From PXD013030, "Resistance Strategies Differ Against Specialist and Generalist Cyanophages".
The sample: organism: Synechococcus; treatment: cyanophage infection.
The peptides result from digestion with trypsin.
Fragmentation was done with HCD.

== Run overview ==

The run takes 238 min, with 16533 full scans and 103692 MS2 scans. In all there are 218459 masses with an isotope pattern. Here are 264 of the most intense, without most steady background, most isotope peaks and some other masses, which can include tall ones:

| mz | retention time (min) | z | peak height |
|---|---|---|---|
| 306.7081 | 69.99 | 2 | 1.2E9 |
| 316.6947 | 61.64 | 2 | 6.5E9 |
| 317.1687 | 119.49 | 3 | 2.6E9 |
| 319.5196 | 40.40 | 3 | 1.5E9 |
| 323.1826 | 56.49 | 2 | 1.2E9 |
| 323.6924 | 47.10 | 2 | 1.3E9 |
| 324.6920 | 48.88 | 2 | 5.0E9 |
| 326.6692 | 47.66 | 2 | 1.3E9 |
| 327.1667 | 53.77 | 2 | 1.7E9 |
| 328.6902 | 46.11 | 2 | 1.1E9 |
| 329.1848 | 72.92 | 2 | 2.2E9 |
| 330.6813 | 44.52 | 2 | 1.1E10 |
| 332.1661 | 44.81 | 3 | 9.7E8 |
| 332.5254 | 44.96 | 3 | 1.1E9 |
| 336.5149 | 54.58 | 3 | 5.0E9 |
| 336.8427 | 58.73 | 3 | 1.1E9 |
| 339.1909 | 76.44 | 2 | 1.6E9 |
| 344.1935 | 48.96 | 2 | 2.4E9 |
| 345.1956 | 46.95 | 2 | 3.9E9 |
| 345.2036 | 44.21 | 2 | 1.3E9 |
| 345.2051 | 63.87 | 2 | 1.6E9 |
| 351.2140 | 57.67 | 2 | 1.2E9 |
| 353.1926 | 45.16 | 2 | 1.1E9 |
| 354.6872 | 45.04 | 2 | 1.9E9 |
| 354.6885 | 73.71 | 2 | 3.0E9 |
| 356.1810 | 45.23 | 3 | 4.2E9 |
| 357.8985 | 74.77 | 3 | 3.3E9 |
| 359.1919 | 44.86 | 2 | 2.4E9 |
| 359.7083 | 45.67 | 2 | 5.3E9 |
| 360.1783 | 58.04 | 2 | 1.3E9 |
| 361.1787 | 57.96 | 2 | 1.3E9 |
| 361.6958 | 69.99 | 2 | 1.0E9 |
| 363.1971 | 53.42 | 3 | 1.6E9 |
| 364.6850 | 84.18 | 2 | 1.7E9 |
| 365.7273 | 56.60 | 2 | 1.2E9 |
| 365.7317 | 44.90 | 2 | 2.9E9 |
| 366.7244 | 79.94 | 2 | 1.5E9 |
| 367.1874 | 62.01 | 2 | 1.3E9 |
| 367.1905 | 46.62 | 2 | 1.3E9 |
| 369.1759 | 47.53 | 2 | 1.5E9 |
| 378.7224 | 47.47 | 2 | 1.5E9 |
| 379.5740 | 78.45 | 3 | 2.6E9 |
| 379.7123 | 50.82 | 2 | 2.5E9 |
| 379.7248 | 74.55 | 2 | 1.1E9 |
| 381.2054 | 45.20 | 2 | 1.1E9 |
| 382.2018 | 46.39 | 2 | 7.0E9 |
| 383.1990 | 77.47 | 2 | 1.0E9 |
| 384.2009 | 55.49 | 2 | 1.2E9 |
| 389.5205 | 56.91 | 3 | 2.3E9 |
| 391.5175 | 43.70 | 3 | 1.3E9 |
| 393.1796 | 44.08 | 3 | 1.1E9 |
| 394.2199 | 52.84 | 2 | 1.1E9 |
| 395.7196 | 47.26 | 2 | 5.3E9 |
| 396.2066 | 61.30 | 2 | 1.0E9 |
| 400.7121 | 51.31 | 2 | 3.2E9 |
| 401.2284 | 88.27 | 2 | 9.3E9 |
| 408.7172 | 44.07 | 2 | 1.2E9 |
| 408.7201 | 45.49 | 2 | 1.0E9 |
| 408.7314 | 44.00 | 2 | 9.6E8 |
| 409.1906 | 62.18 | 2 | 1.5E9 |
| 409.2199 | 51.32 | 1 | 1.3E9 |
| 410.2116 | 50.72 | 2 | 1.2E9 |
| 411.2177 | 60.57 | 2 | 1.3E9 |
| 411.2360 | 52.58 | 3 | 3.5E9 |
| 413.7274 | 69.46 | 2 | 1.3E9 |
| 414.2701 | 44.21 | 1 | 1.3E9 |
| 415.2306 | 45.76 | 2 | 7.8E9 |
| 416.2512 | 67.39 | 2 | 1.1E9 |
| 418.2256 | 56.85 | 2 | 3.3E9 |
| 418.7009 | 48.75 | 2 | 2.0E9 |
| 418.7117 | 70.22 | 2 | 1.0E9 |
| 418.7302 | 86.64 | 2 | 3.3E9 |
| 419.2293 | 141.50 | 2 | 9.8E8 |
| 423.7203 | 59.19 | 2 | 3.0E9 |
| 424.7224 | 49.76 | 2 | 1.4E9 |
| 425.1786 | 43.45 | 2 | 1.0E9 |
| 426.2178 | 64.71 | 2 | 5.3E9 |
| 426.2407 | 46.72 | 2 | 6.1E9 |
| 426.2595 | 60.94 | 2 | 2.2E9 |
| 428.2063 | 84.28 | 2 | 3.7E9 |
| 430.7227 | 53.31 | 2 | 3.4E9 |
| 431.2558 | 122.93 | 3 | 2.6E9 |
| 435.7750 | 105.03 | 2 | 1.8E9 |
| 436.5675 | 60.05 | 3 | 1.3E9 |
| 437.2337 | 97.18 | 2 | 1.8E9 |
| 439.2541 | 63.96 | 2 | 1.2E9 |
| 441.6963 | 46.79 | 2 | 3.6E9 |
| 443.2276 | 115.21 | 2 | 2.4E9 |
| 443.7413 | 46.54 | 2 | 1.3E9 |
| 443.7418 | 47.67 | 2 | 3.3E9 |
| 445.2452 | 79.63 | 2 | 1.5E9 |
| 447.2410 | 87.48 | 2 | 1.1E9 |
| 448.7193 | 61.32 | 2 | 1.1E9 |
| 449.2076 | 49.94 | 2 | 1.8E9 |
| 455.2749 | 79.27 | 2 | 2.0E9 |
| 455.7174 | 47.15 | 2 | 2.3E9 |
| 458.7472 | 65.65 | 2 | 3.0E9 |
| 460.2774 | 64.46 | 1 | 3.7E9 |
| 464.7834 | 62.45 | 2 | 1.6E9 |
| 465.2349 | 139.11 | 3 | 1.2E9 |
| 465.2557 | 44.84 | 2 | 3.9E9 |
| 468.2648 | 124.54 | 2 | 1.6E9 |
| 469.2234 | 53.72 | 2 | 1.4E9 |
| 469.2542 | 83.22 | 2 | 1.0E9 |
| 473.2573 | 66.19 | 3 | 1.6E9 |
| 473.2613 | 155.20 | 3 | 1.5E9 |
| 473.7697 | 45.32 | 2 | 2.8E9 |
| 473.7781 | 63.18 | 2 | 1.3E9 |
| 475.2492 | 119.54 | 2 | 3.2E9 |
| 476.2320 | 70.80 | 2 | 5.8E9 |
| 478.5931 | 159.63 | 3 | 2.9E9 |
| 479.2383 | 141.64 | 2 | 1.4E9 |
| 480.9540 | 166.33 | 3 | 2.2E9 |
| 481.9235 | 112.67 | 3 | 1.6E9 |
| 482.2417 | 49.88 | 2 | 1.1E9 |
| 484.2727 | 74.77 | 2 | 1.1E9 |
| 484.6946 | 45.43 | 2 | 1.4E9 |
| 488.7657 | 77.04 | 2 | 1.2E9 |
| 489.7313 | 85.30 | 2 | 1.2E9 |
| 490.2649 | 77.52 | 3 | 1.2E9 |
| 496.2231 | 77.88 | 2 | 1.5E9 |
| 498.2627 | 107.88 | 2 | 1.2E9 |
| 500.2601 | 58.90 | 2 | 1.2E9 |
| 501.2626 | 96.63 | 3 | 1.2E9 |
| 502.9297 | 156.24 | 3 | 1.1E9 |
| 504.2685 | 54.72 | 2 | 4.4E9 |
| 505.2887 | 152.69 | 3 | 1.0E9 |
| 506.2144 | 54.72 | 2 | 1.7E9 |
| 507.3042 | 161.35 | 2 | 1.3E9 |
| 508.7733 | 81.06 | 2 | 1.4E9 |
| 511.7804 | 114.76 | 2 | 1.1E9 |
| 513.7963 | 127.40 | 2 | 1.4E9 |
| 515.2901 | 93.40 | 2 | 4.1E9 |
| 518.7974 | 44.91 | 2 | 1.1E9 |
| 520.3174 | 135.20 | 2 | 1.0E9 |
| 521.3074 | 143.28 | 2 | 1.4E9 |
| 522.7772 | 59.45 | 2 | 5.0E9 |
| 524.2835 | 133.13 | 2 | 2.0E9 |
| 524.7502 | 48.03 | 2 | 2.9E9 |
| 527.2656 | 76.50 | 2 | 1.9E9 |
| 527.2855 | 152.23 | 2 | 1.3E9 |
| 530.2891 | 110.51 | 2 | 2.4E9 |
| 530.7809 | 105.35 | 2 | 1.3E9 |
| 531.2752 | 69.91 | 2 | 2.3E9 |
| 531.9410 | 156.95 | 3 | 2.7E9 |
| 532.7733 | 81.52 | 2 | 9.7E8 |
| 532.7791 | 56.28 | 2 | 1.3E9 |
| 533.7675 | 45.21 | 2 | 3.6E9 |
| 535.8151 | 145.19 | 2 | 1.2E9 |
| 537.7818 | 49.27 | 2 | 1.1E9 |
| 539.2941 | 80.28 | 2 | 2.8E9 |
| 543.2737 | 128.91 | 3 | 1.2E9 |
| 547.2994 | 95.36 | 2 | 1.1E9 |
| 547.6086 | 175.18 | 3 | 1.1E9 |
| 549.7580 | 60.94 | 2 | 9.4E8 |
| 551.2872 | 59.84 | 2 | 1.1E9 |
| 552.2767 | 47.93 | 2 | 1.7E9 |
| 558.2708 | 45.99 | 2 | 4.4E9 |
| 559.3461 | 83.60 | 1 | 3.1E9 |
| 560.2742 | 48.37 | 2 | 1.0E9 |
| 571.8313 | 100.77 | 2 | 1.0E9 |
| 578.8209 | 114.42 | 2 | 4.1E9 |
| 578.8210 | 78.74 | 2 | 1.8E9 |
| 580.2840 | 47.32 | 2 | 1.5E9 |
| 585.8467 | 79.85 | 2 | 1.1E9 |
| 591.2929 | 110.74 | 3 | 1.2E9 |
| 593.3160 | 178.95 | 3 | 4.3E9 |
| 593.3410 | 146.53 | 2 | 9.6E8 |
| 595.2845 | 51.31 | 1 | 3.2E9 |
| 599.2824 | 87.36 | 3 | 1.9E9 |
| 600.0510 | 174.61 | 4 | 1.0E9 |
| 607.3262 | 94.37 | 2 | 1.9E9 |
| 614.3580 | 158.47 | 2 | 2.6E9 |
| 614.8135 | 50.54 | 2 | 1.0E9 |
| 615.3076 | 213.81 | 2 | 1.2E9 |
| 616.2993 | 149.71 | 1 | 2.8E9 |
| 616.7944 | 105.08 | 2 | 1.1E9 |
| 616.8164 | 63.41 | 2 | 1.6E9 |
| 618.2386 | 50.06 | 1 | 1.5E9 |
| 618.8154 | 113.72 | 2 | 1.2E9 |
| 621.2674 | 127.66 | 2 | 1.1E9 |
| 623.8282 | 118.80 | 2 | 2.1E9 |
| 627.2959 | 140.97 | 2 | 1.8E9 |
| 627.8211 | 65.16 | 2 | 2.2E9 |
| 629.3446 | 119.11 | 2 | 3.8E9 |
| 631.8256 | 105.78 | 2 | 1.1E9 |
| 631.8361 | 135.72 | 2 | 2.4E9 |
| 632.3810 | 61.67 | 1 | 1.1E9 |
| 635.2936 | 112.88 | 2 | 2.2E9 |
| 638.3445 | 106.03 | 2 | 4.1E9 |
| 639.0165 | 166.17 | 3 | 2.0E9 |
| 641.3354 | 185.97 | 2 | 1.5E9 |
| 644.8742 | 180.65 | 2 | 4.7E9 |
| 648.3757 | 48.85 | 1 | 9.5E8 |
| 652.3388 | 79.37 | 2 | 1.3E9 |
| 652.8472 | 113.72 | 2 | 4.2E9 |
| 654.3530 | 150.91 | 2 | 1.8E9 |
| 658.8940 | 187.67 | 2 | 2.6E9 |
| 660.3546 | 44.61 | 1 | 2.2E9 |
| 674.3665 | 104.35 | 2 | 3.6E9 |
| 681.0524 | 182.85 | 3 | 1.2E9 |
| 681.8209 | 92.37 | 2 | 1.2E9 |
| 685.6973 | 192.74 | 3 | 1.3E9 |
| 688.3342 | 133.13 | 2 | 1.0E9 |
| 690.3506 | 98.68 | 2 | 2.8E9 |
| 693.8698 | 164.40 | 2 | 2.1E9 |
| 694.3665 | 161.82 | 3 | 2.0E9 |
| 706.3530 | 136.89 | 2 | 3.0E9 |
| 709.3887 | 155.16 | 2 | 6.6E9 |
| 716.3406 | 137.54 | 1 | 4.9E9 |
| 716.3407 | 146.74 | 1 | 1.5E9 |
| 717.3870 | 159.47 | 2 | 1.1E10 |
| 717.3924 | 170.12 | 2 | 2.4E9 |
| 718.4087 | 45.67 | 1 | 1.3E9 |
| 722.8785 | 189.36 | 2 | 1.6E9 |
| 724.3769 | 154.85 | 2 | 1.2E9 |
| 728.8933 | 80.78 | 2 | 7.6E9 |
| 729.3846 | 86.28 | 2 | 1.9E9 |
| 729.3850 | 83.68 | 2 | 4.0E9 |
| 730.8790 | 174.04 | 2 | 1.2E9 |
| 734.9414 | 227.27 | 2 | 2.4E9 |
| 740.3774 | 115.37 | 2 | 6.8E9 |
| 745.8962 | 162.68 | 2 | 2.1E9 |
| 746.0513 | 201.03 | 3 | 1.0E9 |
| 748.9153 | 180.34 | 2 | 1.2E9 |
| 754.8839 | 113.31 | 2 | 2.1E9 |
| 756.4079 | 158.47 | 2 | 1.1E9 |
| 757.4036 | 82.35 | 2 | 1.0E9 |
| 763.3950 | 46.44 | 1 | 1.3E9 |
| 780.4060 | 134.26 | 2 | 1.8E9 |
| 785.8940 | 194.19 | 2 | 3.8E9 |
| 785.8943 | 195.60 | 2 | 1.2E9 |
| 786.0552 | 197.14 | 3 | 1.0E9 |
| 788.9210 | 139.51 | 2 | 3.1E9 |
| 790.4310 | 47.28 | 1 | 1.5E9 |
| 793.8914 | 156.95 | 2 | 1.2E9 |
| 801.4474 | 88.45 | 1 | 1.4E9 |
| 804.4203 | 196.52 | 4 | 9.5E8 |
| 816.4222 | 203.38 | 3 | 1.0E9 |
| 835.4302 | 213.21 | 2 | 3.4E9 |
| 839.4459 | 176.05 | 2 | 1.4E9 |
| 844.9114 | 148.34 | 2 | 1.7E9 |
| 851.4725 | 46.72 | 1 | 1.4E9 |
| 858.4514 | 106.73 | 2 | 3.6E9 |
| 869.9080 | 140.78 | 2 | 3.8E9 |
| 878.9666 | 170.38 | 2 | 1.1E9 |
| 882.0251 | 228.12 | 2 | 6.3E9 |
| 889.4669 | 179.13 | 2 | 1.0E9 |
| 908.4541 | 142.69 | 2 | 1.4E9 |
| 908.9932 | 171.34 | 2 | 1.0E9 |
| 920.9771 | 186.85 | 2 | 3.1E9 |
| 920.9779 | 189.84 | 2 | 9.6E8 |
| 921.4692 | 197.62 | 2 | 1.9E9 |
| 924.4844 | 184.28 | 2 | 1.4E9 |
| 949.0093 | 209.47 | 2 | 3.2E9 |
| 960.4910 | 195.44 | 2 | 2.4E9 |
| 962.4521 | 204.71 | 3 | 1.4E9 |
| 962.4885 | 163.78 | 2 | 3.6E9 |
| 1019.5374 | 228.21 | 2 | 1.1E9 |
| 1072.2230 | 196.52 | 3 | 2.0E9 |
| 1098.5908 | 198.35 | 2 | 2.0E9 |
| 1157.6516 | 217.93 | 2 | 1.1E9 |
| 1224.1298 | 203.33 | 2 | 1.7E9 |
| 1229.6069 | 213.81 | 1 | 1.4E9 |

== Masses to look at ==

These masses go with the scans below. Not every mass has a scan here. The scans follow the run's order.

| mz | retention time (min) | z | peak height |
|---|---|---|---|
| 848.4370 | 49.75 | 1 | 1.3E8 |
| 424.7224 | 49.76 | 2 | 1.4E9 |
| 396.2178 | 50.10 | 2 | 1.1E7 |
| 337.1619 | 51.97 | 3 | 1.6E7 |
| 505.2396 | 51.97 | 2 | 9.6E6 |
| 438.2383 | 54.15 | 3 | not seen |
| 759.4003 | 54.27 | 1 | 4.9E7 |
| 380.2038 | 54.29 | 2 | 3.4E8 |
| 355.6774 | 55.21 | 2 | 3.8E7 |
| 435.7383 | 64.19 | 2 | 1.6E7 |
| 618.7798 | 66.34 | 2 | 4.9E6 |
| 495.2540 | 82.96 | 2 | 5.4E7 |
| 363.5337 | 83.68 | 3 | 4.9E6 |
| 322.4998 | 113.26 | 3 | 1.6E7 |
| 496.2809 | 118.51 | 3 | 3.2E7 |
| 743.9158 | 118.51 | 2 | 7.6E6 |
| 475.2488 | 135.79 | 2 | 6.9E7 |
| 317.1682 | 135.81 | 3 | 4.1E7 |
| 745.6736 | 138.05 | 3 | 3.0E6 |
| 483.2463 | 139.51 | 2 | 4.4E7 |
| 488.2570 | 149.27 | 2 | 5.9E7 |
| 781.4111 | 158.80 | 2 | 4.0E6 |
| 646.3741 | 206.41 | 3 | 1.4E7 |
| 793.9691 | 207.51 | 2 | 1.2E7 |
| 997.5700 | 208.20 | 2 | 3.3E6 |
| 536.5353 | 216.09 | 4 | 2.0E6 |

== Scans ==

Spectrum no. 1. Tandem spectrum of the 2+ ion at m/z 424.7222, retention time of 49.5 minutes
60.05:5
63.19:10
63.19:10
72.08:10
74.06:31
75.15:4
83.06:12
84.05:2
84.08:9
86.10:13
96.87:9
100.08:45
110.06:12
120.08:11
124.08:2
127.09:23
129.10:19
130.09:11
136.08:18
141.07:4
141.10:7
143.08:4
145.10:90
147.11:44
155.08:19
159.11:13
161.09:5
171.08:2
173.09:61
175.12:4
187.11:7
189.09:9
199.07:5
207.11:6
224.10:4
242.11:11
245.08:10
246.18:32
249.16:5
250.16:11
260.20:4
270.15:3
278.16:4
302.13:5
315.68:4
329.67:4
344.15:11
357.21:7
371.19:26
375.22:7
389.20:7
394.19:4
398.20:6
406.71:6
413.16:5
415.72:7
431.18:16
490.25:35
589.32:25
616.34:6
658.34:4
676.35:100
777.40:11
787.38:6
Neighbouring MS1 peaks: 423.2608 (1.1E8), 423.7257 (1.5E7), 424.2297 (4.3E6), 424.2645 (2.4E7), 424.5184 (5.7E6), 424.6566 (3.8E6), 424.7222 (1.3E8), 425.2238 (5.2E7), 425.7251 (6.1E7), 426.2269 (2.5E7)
Peak identities: 147.11 y1 | 246.18 y2 | 375.22 y3 | 490.25 y4 | 589.32 y5 | 676.35 y6 | 777.40 y7 | 389.20 y7^2 | 173.09 b2 | 129.10 y1-18 | 130.09 y1-17 | 357.21 y3-18 | 658.34 y6-18 | 329.67 y6-18^2 | 155.08 b2-18 | 242.11 b3-18 | 145.10 a2 | 415.72 precursor-18^2 | 159.11 internal-SV-28 | 161.09 internal-TS-28 | 171.08 internal-TS-18 | 187.11 internal-SV | 189.09 internal-TS | 245.08 internal-DE | 302.13 internal-SVD | 344.15 internal-VDE | 431.18 internal-SVDE | 60.05 immonium S | 72.08 immonium V | 74.06 immonium T | 84.05 immonium E-18 | 84.08 immonium K-17
Sequence: ATSVDEVK
Match confidence: near certain, 99%

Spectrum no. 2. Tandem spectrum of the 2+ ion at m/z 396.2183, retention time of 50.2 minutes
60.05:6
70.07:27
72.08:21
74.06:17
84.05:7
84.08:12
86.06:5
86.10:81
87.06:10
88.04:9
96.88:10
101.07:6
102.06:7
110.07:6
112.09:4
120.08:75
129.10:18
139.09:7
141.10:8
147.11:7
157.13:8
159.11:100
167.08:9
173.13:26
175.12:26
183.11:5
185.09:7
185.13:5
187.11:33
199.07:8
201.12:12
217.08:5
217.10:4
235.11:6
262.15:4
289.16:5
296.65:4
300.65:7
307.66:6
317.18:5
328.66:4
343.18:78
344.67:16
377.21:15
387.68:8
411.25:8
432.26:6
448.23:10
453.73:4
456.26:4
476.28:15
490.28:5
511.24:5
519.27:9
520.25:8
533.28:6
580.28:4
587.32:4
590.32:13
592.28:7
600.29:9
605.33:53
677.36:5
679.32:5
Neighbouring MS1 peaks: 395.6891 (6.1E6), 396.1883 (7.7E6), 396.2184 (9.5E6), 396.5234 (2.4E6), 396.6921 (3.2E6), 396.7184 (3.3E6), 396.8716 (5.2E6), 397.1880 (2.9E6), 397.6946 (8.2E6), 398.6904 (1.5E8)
Peak identities: 175.12 y1 | 377.21 y3 | 476.28 y4 | 605.33 y5 | 187.11 b2 | 587.32 y5-18 | 60.05 a1 | 159.11 a2 | 72.08 immonium V | 74.06 immonium T | 84.05 immonium E-18 | 102.06 immonium E | 112.09 immonium R-17
Sequence: SVEVTTR
Match confidence: near certain, 98%

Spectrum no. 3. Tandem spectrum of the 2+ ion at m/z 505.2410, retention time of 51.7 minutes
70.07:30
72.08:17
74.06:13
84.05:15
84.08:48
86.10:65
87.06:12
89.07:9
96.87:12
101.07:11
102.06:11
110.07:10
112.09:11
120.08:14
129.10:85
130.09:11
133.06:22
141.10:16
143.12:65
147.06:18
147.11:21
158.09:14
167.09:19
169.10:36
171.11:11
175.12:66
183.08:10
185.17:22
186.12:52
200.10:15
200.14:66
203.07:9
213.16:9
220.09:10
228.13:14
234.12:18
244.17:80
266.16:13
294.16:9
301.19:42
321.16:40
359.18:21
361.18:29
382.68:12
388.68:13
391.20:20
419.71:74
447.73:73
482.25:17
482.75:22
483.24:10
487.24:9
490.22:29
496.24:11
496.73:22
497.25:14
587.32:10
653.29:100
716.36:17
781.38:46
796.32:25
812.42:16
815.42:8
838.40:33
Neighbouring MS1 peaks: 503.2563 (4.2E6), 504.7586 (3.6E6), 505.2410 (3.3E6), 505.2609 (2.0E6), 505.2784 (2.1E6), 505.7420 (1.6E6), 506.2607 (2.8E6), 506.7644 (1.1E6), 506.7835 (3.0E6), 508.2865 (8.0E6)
Peak identities: 175.12 y1 | 447.73 y7^2 | 158.09 y1-17 | 496.73 precursor-17^2 | 74.06 immonium T | 84.05 immonium E-18 | 102.06 immonium E | 112.09 immonium R-17 | 120.08 immonium F
Sequence: DGREETFR
Match confidence: very likely, 90%

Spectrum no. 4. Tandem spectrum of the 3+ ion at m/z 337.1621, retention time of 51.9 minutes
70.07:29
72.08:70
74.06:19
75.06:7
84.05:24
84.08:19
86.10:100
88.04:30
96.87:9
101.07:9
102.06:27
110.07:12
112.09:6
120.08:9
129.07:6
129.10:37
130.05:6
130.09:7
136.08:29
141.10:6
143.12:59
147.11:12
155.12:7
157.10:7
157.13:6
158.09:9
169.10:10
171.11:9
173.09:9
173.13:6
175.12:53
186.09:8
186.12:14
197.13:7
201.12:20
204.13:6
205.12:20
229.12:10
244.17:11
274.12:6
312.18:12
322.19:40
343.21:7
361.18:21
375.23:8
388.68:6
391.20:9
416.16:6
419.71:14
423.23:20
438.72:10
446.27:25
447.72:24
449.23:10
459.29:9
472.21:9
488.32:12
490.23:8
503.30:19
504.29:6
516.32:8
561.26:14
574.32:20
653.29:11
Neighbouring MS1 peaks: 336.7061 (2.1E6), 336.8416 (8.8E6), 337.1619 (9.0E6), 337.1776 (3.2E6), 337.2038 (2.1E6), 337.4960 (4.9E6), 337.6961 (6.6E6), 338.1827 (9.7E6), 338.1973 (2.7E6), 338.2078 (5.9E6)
Peak identities: 175.12 y1 | 322.19 y2 | 423.23 y3 | 447.72 y7^2 | 158.09 y1-17 | 438.72 y7-18^2 | 88.04 a1 | 74.06 immonium T | 84.05 immonium E-18 | 102.06 immonium E | 112.09 immonium R-17 | 120.08 immonium F
Sequence: DGREETFR
Match confidence: near certain, 98%

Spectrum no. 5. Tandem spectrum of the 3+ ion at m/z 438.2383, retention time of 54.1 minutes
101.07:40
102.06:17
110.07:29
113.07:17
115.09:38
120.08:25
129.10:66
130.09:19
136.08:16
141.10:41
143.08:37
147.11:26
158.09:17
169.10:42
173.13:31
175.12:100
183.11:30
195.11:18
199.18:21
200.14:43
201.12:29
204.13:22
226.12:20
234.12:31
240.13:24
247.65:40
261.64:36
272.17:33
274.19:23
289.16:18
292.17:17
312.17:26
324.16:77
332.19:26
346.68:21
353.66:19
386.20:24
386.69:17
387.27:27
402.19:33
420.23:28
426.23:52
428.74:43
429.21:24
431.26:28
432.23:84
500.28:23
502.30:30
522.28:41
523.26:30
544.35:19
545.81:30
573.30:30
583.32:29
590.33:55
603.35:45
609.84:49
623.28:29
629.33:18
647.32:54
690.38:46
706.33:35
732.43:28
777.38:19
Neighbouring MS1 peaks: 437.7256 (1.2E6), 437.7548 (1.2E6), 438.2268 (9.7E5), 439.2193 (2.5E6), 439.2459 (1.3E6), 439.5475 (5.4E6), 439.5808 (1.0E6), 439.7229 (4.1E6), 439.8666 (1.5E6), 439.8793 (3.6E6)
Peak identities: 175.12 y1 | 274.19 y2 | 387.27 y3 | 502.30 y4 | 603.35 y5 | 690.38 y6 | 522.28 b4 | 261.64 b4^2 | 312.17 b5^2 | 158.09 y1-17 | 346.68 b6-18^2 | 432.23 precursor-18^3 | 110.07 immonium H
Sequence: LRDHTSTDLVR
Match confidence: near certain, 99%

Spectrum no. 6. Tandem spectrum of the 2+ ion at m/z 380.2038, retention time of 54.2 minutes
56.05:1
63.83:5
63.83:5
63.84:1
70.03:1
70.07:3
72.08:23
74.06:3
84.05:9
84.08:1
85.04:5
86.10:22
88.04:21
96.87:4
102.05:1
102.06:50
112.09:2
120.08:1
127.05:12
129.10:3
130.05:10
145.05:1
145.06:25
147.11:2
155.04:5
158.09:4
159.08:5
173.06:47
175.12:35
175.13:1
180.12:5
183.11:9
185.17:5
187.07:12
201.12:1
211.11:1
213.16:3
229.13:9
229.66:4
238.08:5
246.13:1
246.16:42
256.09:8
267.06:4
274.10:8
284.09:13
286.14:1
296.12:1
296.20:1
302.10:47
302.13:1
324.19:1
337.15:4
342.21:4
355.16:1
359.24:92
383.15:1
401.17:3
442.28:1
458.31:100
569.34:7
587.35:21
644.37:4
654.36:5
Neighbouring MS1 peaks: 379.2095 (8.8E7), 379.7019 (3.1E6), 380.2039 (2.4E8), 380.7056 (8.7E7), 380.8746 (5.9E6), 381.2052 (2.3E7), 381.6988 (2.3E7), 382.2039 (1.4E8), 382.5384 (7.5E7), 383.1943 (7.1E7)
Peak identities: 175.12 y1 | 246.16 y2 | 359.24 y3 | 458.31 y4 | 229.66 y4^2 | 587.35 y5 | 644.37 y6 | 173.06 b2 | 302.10 b3 | 401.17 b4 | 158.09 y1-17 | 229.13 y2-17 | 342.21 y3-17 | 569.34 y5-18 | 155.04 b2-18 | 284.09 b3-18 | 383.15 b4-18 | 88.04 a1 | 145.06 a2 | 274.10 a3 | 159.08 internal-GE-28 | 185.17 internal-VI-28 | 187.07 internal-GE | 213.16 internal-VI | 286.14 internal-GEV | 72.08 immonium V | 84.05 immonium E-18 | 86.10 immonium L/I | 102.06 immonium E | 112.09 immonium R-17
Sequence: DGEVIAR
Match confidence: near certain, 99%

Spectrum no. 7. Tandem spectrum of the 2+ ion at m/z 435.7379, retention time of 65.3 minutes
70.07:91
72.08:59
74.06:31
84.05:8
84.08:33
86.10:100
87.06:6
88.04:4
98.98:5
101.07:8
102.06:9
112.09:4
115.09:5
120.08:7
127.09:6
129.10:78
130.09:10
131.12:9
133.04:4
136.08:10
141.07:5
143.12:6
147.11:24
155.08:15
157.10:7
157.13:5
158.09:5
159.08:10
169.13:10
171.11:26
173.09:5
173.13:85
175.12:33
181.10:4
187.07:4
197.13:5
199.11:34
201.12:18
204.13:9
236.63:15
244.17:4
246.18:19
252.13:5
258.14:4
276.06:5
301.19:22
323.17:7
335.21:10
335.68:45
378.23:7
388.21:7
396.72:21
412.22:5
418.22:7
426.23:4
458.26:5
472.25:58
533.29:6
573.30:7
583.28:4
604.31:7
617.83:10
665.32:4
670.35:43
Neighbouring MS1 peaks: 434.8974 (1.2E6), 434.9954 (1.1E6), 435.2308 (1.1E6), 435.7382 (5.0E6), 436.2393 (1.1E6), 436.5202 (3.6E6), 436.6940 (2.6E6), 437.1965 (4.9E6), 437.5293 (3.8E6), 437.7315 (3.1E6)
Peak identities: 175.12 y1 | 472.25 y4 | 236.63 y4^2 | 573.30 y5 | 670.35 y6 | 335.68 y6^2 | 201.12 b2 | 158.09 y1-17 | 173.13 a2 | 171.11 internal-PT-28 | 181.10 internal-PT-18 | 199.11 internal-PT | 70.07 immonium P | 74.06 immonium T | 84.05 immonium E-18 | 86.10 immonium L/I | 102.06 immonium E | 112.09 immonium R-17
Sequence: SIPTPAER
Match confidence: very likely, 95%

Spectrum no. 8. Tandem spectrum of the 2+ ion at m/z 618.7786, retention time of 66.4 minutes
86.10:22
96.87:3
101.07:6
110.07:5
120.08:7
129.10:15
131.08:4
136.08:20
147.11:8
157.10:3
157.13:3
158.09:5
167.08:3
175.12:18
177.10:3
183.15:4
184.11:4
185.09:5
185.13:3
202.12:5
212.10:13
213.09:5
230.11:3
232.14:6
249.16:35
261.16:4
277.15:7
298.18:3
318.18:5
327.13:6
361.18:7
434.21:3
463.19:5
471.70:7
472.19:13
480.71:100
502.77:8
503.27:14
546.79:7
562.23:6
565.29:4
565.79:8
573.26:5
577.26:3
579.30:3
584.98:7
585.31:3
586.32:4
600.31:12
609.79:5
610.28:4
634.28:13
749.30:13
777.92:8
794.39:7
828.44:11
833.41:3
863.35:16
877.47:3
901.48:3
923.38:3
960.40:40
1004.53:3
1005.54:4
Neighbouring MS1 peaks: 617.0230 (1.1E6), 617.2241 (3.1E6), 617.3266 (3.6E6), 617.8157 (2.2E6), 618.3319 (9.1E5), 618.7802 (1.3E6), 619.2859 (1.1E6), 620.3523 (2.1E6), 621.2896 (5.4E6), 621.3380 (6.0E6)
Peak identities: 175.12 y1 | 232.14 y2 | 361.18 y3 | 577.26 y5 | 634.28 y6 | 749.30 y7 | 863.35 y8 | 960.40 y9 | 480.71 y9^2 | 562.23 y10^2 | 277.15 b2 | 158.09 y1-17 | 471.70 y9-18^2 | 472.19 y9-17^2 | 249.16 a2 | 184.11 internal-PN-28 | 212.10 internal-PN | 327.13 internal-PND | 86.10 immonium L/I | 136.08 immonium Y
Sequence: LYPNDGTDEGR
Match confidence: near certain, 99%

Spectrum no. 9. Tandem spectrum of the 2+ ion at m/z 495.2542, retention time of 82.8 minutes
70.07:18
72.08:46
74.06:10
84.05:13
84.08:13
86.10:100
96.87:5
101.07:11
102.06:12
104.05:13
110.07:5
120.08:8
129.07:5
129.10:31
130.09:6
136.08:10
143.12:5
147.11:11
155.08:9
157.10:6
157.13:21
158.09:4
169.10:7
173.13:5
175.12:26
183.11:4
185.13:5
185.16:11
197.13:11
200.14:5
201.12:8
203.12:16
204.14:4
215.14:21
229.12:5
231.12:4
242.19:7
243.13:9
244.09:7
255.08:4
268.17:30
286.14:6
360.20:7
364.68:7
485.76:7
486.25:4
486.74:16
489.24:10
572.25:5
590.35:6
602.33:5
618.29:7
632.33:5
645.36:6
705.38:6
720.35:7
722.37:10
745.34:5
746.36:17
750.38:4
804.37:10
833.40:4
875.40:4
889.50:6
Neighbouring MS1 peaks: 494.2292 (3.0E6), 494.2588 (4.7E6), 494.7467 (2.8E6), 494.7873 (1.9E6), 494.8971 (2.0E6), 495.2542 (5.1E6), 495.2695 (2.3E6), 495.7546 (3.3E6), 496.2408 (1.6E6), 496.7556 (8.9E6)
Peak identities: 175.12 y1 | 618.29 y5 | 746.36 y6 | 875.40 y7 | 243.13 b2 | 158.09 y1-17 | 364.68 y6-18^2 | 215.14 a2 | 84.05 immonium E-18 | 86.10 immonium L/I | 101.07 immonium Q | 102.06 immonium E
Sequence: IEQAAWDR isolated at M+1
Match confidence: toss-up, 50%

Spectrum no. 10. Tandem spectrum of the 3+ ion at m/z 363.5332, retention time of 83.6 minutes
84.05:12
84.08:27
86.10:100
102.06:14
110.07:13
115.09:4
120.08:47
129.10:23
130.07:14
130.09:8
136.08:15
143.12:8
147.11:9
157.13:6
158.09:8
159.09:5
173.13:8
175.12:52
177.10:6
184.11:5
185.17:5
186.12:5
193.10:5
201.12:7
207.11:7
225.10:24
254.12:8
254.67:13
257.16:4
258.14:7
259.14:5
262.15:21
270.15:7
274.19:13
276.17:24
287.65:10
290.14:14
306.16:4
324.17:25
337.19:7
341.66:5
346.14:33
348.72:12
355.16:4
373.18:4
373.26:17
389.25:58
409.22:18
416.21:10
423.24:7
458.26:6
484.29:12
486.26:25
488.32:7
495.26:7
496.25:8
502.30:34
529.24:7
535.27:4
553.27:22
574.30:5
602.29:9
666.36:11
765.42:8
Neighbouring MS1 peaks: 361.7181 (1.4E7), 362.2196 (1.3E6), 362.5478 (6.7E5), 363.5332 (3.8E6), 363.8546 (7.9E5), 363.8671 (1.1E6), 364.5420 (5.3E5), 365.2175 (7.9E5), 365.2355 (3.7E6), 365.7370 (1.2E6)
Peak identities: 175.12 y1 | 262.15 y2 | 409.22 y3 | 496.25 y4 | 553.27 y5 | 666.36 y6 | 765.42 y7 | 495.26 y9^2 | 324.17 b3 | 423.24 b4 | 158.09 y1-17 | 486.26 y9-18^2 | 306.16 b3-18 | 225.10 internal-SH | 258.14 internal-LGS | 86.10 immonium L/I | 110.07 immonium H | 120.08 immonium F
Sequence: VSHVLGSFSR
Match confidence: near certain, 99%

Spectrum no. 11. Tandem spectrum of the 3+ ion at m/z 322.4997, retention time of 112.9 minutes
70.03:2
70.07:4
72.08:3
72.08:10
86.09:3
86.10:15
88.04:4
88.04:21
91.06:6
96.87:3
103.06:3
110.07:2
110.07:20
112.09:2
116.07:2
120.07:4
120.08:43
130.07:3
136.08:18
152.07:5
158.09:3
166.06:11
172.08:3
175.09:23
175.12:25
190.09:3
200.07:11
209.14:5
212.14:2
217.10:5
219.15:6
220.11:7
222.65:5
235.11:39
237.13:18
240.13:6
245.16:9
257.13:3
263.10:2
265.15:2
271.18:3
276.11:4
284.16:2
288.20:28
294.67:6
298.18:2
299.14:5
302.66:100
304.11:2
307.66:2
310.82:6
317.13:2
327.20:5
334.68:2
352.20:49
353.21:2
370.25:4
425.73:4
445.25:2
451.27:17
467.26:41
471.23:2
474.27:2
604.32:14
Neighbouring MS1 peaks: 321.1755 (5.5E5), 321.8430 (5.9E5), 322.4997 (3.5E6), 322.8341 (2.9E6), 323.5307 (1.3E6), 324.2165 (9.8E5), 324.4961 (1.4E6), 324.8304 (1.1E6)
Peak identities: 175.12 y1 | 288.20 y2 | 451.27 y3 | 604.32 y4 | 302.66 y4^2 | 352.20 y5^2 | 425.73 y6^2 | 284.16 y6^3 | 263.10 b2 | 158.09 y1-17 | 271.18 y2-17 | 235.11 a2 | 317.13 internal-H[+15.9949]Y | 110.07 immonium H | 120.08 immonium F | 136.08 immonium Y
Sequence: DFVH[+15.9949]YLR
Match confidence: likely, 70%

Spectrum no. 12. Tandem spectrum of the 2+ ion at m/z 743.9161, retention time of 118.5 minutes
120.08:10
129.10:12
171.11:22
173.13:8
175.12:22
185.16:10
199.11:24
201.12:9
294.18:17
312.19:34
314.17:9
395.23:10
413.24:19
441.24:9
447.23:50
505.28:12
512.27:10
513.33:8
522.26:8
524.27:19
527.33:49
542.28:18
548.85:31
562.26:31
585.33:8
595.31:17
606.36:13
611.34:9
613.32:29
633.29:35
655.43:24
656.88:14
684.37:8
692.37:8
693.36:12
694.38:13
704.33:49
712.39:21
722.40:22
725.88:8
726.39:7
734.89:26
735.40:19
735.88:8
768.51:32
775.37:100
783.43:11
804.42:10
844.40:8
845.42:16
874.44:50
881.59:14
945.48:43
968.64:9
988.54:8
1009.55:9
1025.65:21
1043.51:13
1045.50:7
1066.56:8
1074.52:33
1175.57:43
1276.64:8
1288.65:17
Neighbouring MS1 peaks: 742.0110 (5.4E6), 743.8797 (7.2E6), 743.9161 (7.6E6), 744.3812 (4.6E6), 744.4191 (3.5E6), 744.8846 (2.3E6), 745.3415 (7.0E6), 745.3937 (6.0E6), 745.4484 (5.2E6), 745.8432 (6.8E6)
Peak identities: 175.12 y1 | 527.33 y5 | 655.43 y6 | 768.51 y7 | 881.59 y8 | 1025.65 y10 | 513.33 y10^2 | 548.85 y11^2 | 606.36 y12^2 | 656.88 y13^2 | 735.40 precursor-17^2
Sequence: SSTDAGSLLKPALAR
Match confidence: near certain, 99%
Likely co-fragmented peptide: TPLTEAVAAADSQGR/2 at m/z 743.88, with 199.11 b2 | 312.19 b3 | 413.24 b4 | 447.23 y4 | 542.28 b5 | 562.26 y5 | 613.32 b6 | 633.29 y6 | 704.33 y7 | 712.39 b7 | 775.37 y8 | 783.43 b8 | 874.44 y9 | 945.48 y10 | 1074.52 y11 | 1175.57 y12 | 1288.65 y13

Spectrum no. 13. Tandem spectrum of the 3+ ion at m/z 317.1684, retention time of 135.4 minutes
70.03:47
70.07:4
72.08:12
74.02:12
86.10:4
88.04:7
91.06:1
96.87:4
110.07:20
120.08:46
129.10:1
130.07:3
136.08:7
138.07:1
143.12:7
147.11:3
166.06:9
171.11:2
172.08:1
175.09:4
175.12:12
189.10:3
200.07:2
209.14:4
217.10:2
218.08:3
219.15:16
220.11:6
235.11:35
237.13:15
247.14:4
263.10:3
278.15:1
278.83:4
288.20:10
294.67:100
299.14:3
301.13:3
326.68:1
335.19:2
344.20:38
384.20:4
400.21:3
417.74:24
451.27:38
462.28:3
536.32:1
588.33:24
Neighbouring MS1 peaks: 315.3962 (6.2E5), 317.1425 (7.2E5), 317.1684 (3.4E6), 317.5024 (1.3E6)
Peak identities: 175.12 y1 | 288.20 y2 | 451.27 y3 | 588.33 y4 | 294.67 y4^2 | 344.20 y5^2 | 417.74 y6^2 | 278.83 y6^3 | 263.10 b2 | 88.04 a1 | 235.11 a2 | 209.14 internal-VH-28 | 219.15 internal-FV-28 | 237.13 internal-VH | 247.14 internal-FV | 301.13 internal-HY | 384.20 internal-FVH | 72.08 immonium V | 86.10 immonium L/I | 110.07 immonium H | 120.08 immonium F | 136.08 immonium Y
Sequence: DFVHYLR
Match confidence: near certain, 99%

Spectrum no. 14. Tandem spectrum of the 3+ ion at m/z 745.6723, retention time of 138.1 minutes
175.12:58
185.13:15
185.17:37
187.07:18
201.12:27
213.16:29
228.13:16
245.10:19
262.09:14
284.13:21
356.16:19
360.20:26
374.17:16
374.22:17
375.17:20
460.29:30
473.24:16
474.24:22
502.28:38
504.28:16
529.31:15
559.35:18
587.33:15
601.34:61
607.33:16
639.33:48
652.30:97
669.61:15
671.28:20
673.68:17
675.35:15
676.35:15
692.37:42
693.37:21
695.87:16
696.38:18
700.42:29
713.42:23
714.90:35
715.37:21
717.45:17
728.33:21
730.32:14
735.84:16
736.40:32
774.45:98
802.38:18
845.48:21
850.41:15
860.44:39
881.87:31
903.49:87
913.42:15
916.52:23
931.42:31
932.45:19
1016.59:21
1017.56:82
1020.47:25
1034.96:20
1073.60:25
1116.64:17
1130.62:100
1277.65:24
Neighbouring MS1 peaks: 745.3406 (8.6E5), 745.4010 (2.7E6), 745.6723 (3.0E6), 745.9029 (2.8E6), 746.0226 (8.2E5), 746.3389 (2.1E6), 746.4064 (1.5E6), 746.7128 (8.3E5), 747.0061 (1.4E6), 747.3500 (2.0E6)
Peak identities: 175.12 y1 | 374.22 y3 | 502.28 y4 | 601.34 y5 | 700.42 y6 | 860.44 y7 | 1020.47 y8 | 652.30 y11^2 | 802.38 b8 | 931.42 b9 | 671.28 b7-18 | 913.42 b9-18 | 284.13 internal-EPG | 474.24 internal-C[+57.0215]TVL
Sequence: DGVGC[+57.0215]TVLEPGEC[+57.0215]C[+57.0215]VVQQAR isolated at M+1
Match confidence: very likely, 90%

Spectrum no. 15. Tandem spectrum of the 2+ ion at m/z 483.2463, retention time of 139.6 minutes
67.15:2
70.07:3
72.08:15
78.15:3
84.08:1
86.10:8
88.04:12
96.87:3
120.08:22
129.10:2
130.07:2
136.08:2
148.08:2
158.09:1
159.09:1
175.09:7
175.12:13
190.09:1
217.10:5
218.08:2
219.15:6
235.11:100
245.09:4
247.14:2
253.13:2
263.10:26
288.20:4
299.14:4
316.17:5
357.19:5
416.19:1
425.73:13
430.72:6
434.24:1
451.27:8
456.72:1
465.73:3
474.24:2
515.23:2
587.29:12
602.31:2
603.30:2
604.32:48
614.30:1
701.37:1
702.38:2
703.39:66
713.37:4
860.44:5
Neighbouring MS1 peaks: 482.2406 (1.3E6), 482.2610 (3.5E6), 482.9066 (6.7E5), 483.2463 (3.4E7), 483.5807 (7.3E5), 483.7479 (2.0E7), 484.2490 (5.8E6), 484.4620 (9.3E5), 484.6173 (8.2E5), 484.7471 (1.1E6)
Relative to scan 13, the neutral mass is about 15.99 Da heavier. Recurring here: that scan's b2, y1, y2 and y3. Shifted by that mass, divided by the ion's charge: that scan's y4 to 604.32, y6^2 to 425.73.
Peak identities: 175.12 y1 | 288.20 y2 | 451.27 y3 | 604.32 y4 | 703.39 y5 | 425.73 y6^2 | 263.10 b2 | 515.23 b4 | 158.09 y1-17 | 434.24 y3-17 | 587.29 y4-17 | 245.09 b2-18 | 88.04 a1 | 235.11 a2 | 474.24 precursor-18^2 | 219.15 internal-FV-28 | 247.14 internal-FV | 253.13 internal-VH[+15.9949] | 416.19 internal-VH[+15.9949]Y | 72.08 immonium V | 86.10 immonium L/I | 120.08 immonium F | 136.08 immonium Y
Sequence: DFVH[+15.9949]YLR
Match confidence: very likely, 90%

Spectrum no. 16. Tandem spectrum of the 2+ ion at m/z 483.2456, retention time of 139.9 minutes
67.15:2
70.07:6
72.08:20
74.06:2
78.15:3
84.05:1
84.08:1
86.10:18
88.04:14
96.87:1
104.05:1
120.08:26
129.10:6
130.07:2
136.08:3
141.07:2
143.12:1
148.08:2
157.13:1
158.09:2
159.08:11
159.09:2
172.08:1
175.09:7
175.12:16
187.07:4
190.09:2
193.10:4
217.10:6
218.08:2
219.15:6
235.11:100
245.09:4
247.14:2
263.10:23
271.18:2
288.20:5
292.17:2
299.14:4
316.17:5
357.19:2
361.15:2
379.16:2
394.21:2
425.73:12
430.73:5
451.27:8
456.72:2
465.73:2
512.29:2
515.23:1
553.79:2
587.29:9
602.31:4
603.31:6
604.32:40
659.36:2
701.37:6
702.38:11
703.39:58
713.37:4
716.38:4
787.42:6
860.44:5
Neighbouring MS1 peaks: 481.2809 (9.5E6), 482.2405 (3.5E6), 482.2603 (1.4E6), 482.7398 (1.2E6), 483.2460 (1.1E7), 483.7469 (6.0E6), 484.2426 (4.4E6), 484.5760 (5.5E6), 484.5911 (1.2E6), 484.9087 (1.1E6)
The same precursor as scan 15 and at about the same time. Recurring here: that scan's b2, b4, y1, y2, y3, y4, y5 and y6^2.
Peak identities: 175.12 y1 | 288.20 y2 | 451.27 y3 | 604.32 y4 | 703.39 y5 | 425.73 y6^2 | 263.10 b2 | 515.23 b4 | 158.09 y1-17 | 271.18 y2-17 | 587.29 y4-17 | 245.09 b2-18 | 88.04 a1 | 235.11 a2 | 219.15 internal-FV-28 | 247.14 internal-FV | 72.08 immonium V | 86.10 immonium L/I | 120.08 immonium F | 136.08 immonium Y
Sequence: DFVH[+15.9949]YLR
Match confidence: very likely, 90%

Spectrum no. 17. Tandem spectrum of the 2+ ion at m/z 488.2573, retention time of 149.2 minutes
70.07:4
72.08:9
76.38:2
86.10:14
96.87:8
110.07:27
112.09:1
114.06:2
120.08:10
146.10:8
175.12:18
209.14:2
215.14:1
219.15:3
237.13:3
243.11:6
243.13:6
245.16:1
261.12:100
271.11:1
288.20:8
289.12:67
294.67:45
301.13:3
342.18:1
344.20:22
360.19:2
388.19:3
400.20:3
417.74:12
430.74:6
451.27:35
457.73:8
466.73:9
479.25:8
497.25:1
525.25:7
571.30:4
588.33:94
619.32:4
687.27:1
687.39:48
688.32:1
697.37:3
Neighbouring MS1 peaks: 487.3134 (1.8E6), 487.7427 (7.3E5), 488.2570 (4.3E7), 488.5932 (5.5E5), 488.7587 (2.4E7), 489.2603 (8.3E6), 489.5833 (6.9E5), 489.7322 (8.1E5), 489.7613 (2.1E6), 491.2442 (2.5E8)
Against scan 13, this peptide measures about 26.02 Da heavier. The peaks in common include scan 13's y1, y2, y3, y4, y4^2, y5^2 and y6^2. Moved by the same mass: scan 13's b2 to 289.12.
Peak identities: 175.12 y1 | 288.20 y2 | 451.27 y3 | 588.33 y4 | 294.67 y4^2 | 687.39 y5 | 344.20 y5^2 | 417.74 y6^2 | 289.12 b2 | 388.19 b3 | 525.25 b4 | 688.32 b5 | 571.30 y4-17 | 271.11 b2-18 | 114.06 a1 | 261.12 a2 | 360.19 a3 | 497.25 a4 | 479.25 precursor-18^2 | 209.14 internal-VH-28 | 237.13 internal-VH | 301.13 internal-HY | 72.08 immonium V | 86.10 immonium L/I | 110.07 immonium H | 112.09 immonium R-17 | 120.08 immonium F
Sequence: [+26.0157]-DFVHYLR
Match confidence: likely, 80%

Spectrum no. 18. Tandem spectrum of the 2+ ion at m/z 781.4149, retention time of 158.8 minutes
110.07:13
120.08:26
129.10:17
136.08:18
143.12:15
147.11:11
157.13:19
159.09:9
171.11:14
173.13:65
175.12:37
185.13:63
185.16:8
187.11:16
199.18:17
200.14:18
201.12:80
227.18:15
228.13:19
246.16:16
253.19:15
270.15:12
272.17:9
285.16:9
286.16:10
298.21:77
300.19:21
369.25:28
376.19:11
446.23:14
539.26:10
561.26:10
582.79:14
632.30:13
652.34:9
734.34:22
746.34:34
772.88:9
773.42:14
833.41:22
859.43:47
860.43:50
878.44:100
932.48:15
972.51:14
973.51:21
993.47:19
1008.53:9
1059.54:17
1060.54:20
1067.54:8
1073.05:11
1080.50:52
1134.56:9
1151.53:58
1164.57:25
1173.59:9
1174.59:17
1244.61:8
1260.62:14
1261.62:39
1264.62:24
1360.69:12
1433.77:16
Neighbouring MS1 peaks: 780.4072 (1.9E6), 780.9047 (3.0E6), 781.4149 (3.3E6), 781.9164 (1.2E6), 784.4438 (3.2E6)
Peak identities: 175.12 y1 | 376.19 y3 | 539.26 y4 | 652.34 y5 | 878.44 y7 | 993.47 y8 | 1080.50 y9 | 1151.53 y10 | 1264.62 y11 | 185.13 b2 | 298.21 b3 | 860.43 y7-18 | 157.13 a2 | 369.25 internal-ALLA | 136.08 immonium Y
Sequence: IALLASDPELYSNR
Match confidence: near certain, 99%
Likely co-fragmented peptide: SIVSNSIINADAEAR/2 at m/z 780.41, with 201.12 b2 | 246.16 y2 | 300.19 b3 | 446.23 y4 | 561.26 y5 | 632.30 y6 | 746.34 y7 | 859.43 y8 | 972.51 y9 | 1059.54 y10 | 1173.59 y11 | 1260.62 y12

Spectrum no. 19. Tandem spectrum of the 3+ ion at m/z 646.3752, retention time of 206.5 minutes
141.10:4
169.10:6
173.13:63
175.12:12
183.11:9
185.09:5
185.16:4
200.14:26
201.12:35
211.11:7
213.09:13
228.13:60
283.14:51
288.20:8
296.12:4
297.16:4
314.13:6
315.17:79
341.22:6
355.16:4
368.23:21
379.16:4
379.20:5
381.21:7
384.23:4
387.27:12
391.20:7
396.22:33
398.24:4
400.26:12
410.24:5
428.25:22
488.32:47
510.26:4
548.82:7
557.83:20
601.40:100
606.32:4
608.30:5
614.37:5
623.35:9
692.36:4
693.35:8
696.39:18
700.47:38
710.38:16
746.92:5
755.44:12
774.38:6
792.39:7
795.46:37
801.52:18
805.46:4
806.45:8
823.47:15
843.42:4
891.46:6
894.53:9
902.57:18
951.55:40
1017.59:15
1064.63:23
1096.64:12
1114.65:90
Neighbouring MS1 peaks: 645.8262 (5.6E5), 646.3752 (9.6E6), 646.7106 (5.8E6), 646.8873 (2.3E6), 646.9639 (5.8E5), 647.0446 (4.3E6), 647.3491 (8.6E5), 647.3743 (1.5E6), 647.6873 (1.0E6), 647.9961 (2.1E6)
Peak identities: 175.12 y1 | 288.20 y2 | 387.27 y3 | 488.32 y4 | 601.40 y5 | 700.47 y6 | 801.52 y7 | 902.57 y8 | 1017.59 y9 | 1114.65 y10 | 557.83 y10^2 | 614.37 y11^2 | 755.44 y14^2 | 201.12 b2 | 315.17 b3 | 428.25 b4 | 710.38 b7 | 823.47 b8 | 1096.64 y10-18 | 548.82 y10-18^2 | 746.92 y14-17^2 | 183.11 b2-18 | 297.16 b3-18 | 410.24 b4-18 | 693.35 b7-17 | 805.46 b8-18 | 806.45 b8-17 | 173.13 a2 | 400.26 a4 | 141.10 internal-PA-28 | 169.10 internal-PA | 185.09 internal-PD-28 | 200.14 internal-IN-28 | 213.09 internal-PD | 228.13 internal-IN | 283.14 internal-PAN | 296.12 internal-PDT-18 | 314.13 internal-PDT | 341.22 internal-INL | 396.22 internal-NLPA | 608.30 internal-PANLPD
Sequence: SINLPANLPDTTVITVLR
Match confidence: near certain, 99%

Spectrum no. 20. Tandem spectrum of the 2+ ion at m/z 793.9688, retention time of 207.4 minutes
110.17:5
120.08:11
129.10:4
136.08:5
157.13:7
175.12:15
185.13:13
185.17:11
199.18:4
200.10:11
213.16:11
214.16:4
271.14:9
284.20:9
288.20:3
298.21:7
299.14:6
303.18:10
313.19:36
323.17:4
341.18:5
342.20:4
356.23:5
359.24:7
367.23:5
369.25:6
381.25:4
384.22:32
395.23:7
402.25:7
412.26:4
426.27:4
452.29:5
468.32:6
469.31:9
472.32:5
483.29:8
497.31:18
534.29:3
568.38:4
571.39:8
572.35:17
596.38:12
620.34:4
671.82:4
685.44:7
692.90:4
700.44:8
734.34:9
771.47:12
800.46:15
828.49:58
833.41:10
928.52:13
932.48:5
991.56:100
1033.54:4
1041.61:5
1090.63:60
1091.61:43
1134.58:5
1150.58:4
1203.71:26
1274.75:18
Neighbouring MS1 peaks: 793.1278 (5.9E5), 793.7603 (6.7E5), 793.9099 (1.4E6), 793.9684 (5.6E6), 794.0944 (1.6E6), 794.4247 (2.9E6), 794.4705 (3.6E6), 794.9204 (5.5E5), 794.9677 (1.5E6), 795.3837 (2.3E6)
Peak identities: 175.12 y1 | 288.20 y2 | 359.24 y3 | 472.32 y4 | 571.39 y5 | 700.44 y6 | 771.47 y7 | 828.49 y8 | 991.56 y9 | 1090.63 y10 | 1203.71 y11 | 1274.75 y12 | 185.13 b2 | 313.19 b3 | 384.22 b4 | 497.31 b5 | 596.38 b6 | 692.90 y13-18^2 | 157.13 a2 | 356.23 a4 | 469.31 a5 | 568.38 a6 | 185.17 internal-LV-28 | 200.10 internal-AQ | 213.16 internal-LV | 271.14 internal-AQA | 284.20 internal-ALV | 298.21 internal-LAI | 342.20 internal-EVL | 412.26 internal-QALV | 136.08 immonium Y
Sequence: LAQALVYGAEVLAIR
Match confidence: near certain, 99%

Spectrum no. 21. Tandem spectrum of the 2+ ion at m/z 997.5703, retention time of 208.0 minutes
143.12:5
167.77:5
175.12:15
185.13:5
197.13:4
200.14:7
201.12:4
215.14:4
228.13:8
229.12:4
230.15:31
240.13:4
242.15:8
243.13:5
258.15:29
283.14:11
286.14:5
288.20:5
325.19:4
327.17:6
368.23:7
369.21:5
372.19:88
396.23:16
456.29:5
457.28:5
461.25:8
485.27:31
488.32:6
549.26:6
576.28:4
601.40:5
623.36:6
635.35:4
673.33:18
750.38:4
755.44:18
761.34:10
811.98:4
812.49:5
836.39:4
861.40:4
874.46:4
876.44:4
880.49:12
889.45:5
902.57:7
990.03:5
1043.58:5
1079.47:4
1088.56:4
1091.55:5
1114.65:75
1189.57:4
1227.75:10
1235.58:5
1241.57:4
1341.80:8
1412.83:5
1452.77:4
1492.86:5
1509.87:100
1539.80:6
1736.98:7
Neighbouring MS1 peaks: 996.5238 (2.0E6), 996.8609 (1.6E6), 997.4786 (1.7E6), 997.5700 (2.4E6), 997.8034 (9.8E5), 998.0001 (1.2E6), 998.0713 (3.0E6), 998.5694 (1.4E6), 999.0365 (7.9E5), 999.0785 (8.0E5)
Against scan 19, this peptide measures about 57.02 Da heavier. Recurring here: that scan's y1, y2, y4, y5, y8, y10 and y14^2. Moved by the same mass: scan 19's b2 to 258.15, b3 to 372.19, b4 to 485.27, b8 to 880.49.
Peak identities: 175.12 y1 | 288.20 y2 | 488.32 y4 | 601.40 y5 | 902.57 y8 | 1114.65 y10 | 1227.75 y11 | 1412.83 y13 | 1509.87 y14 | 755.44 y14^2 | 811.98 y15^2 | 1736.98 y16 | 258.15 b2 | 372.19 b3 | 485.27 b4 | 880.49 b8 | 1492.86 y14-17 | 240.13 b2-18 | 635.35 b6-18 | 750.38 b7-17 | 230.15 a2 | 457.28 a4 | 197.13 internal-IT-18 | 200.14 internal-IN-28 | 201.12 internal-TV | 215.14 internal-IT | 228.13 internal-IN | 283.14 internal-PAN | 325.19 internal-NLP | 396.23 internal-NLPA | 812.49 y15^2 isotope
Sequence: [+57.0215]-SINLPANLPDTTVITVLR
Match confidence: likely, 70%

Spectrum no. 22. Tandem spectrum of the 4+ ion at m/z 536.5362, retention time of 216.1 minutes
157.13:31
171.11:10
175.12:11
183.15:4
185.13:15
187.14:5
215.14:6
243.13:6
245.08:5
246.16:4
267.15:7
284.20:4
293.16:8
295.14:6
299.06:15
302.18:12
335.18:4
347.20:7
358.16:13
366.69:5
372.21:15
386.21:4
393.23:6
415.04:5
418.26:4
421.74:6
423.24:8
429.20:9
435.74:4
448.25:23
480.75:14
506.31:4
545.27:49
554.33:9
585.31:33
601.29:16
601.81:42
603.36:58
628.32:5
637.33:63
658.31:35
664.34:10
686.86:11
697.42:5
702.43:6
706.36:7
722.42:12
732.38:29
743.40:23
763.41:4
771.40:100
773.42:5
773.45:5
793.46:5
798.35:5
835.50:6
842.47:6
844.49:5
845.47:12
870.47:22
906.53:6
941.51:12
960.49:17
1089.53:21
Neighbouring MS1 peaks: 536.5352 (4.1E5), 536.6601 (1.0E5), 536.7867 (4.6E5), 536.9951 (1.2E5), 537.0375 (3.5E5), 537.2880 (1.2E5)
Peak identities: 175.12 y1 | 246.16 y2 | 347.20 y3 | 448.25 y4 | 585.31 y5 | 293.16 y5^2 | 732.38 y6 | 366.69 y6^2 | 845.47 y7 | 423.24 y7^2 | 960.49 y8 | 480.75 y8^2 | 1089.53 y9 | 545.27 y9^2 | 601.81 y10^2 | 637.33 y11^2 | 686.86 y12^2 | 743.40 y13^2 | 215.14 b2 | 601.29 b5 | 658.31 b6 | 771.40 b7 | 386.21 b7^2 | 870.47 b8 | 435.74 b8^2 | 941.51 b9 | 628.32 y11-18^2 | 187.14 a2 | 157.13 internal-AI-28 | 171.11 internal-GL | 185.13 internal-AI | 243.13 internal-IE | 245.08 internal-ED | 284.20 internal-LVA | 358.16 internal-IED | 429.20 internal-AIED
Sequence: TLRDN[+0.9840]GLVAIEDLFHTTAR
Match confidence: very likely, 95%

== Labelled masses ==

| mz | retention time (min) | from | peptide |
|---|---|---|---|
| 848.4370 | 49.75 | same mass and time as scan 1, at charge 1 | ATSVDEVK |
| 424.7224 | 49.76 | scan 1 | ATSVDEVK |
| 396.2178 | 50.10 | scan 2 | SVEVTTR |
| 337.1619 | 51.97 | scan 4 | DGREETFR |
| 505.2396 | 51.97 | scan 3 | DGREETFR |
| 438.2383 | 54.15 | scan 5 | LRDHTSTDLVR |
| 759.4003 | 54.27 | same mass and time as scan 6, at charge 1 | DGEVIAR |
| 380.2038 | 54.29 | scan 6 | DGEVIAR |
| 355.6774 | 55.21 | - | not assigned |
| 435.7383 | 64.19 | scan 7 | SIPTPAER |
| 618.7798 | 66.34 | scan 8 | LYPNDGTDEGR |
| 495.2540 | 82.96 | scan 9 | IEQAAWDR isolated at M+1 (uncertain) |
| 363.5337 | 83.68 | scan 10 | VSHVLGSFSR |
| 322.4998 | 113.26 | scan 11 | DFVH[+15.9949]YLR (uncertain) |
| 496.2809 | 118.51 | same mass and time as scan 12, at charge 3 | SSTDAGSLLKPALAR |
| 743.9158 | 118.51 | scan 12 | SSTDAGSLLKPALAR |
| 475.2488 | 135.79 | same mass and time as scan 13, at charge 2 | DFVHYLR |
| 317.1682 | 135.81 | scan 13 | DFVHYLR |
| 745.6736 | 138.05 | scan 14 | DGVGC[+57.0215]TVLEPGEC[+57.0215]C[+57.0215]VVQQAR isolated at M+1 |
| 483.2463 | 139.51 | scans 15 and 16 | DFVH[+15.9949]YLR |
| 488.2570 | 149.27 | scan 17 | [+26.0157]-DFVHYLR (uncertain) |
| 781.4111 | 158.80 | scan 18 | IALLASDPELYSNR |
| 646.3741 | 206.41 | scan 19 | SINLPANLPDTTVITVLR |
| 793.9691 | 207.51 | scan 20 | LAQALVYGAEVLAIR |
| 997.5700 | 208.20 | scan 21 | [+57.0215]-SINLPANLPDTTVITVLR (uncertain) |
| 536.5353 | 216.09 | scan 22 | TLRDN[+0.9840]GLVAIEDLFHTTAR |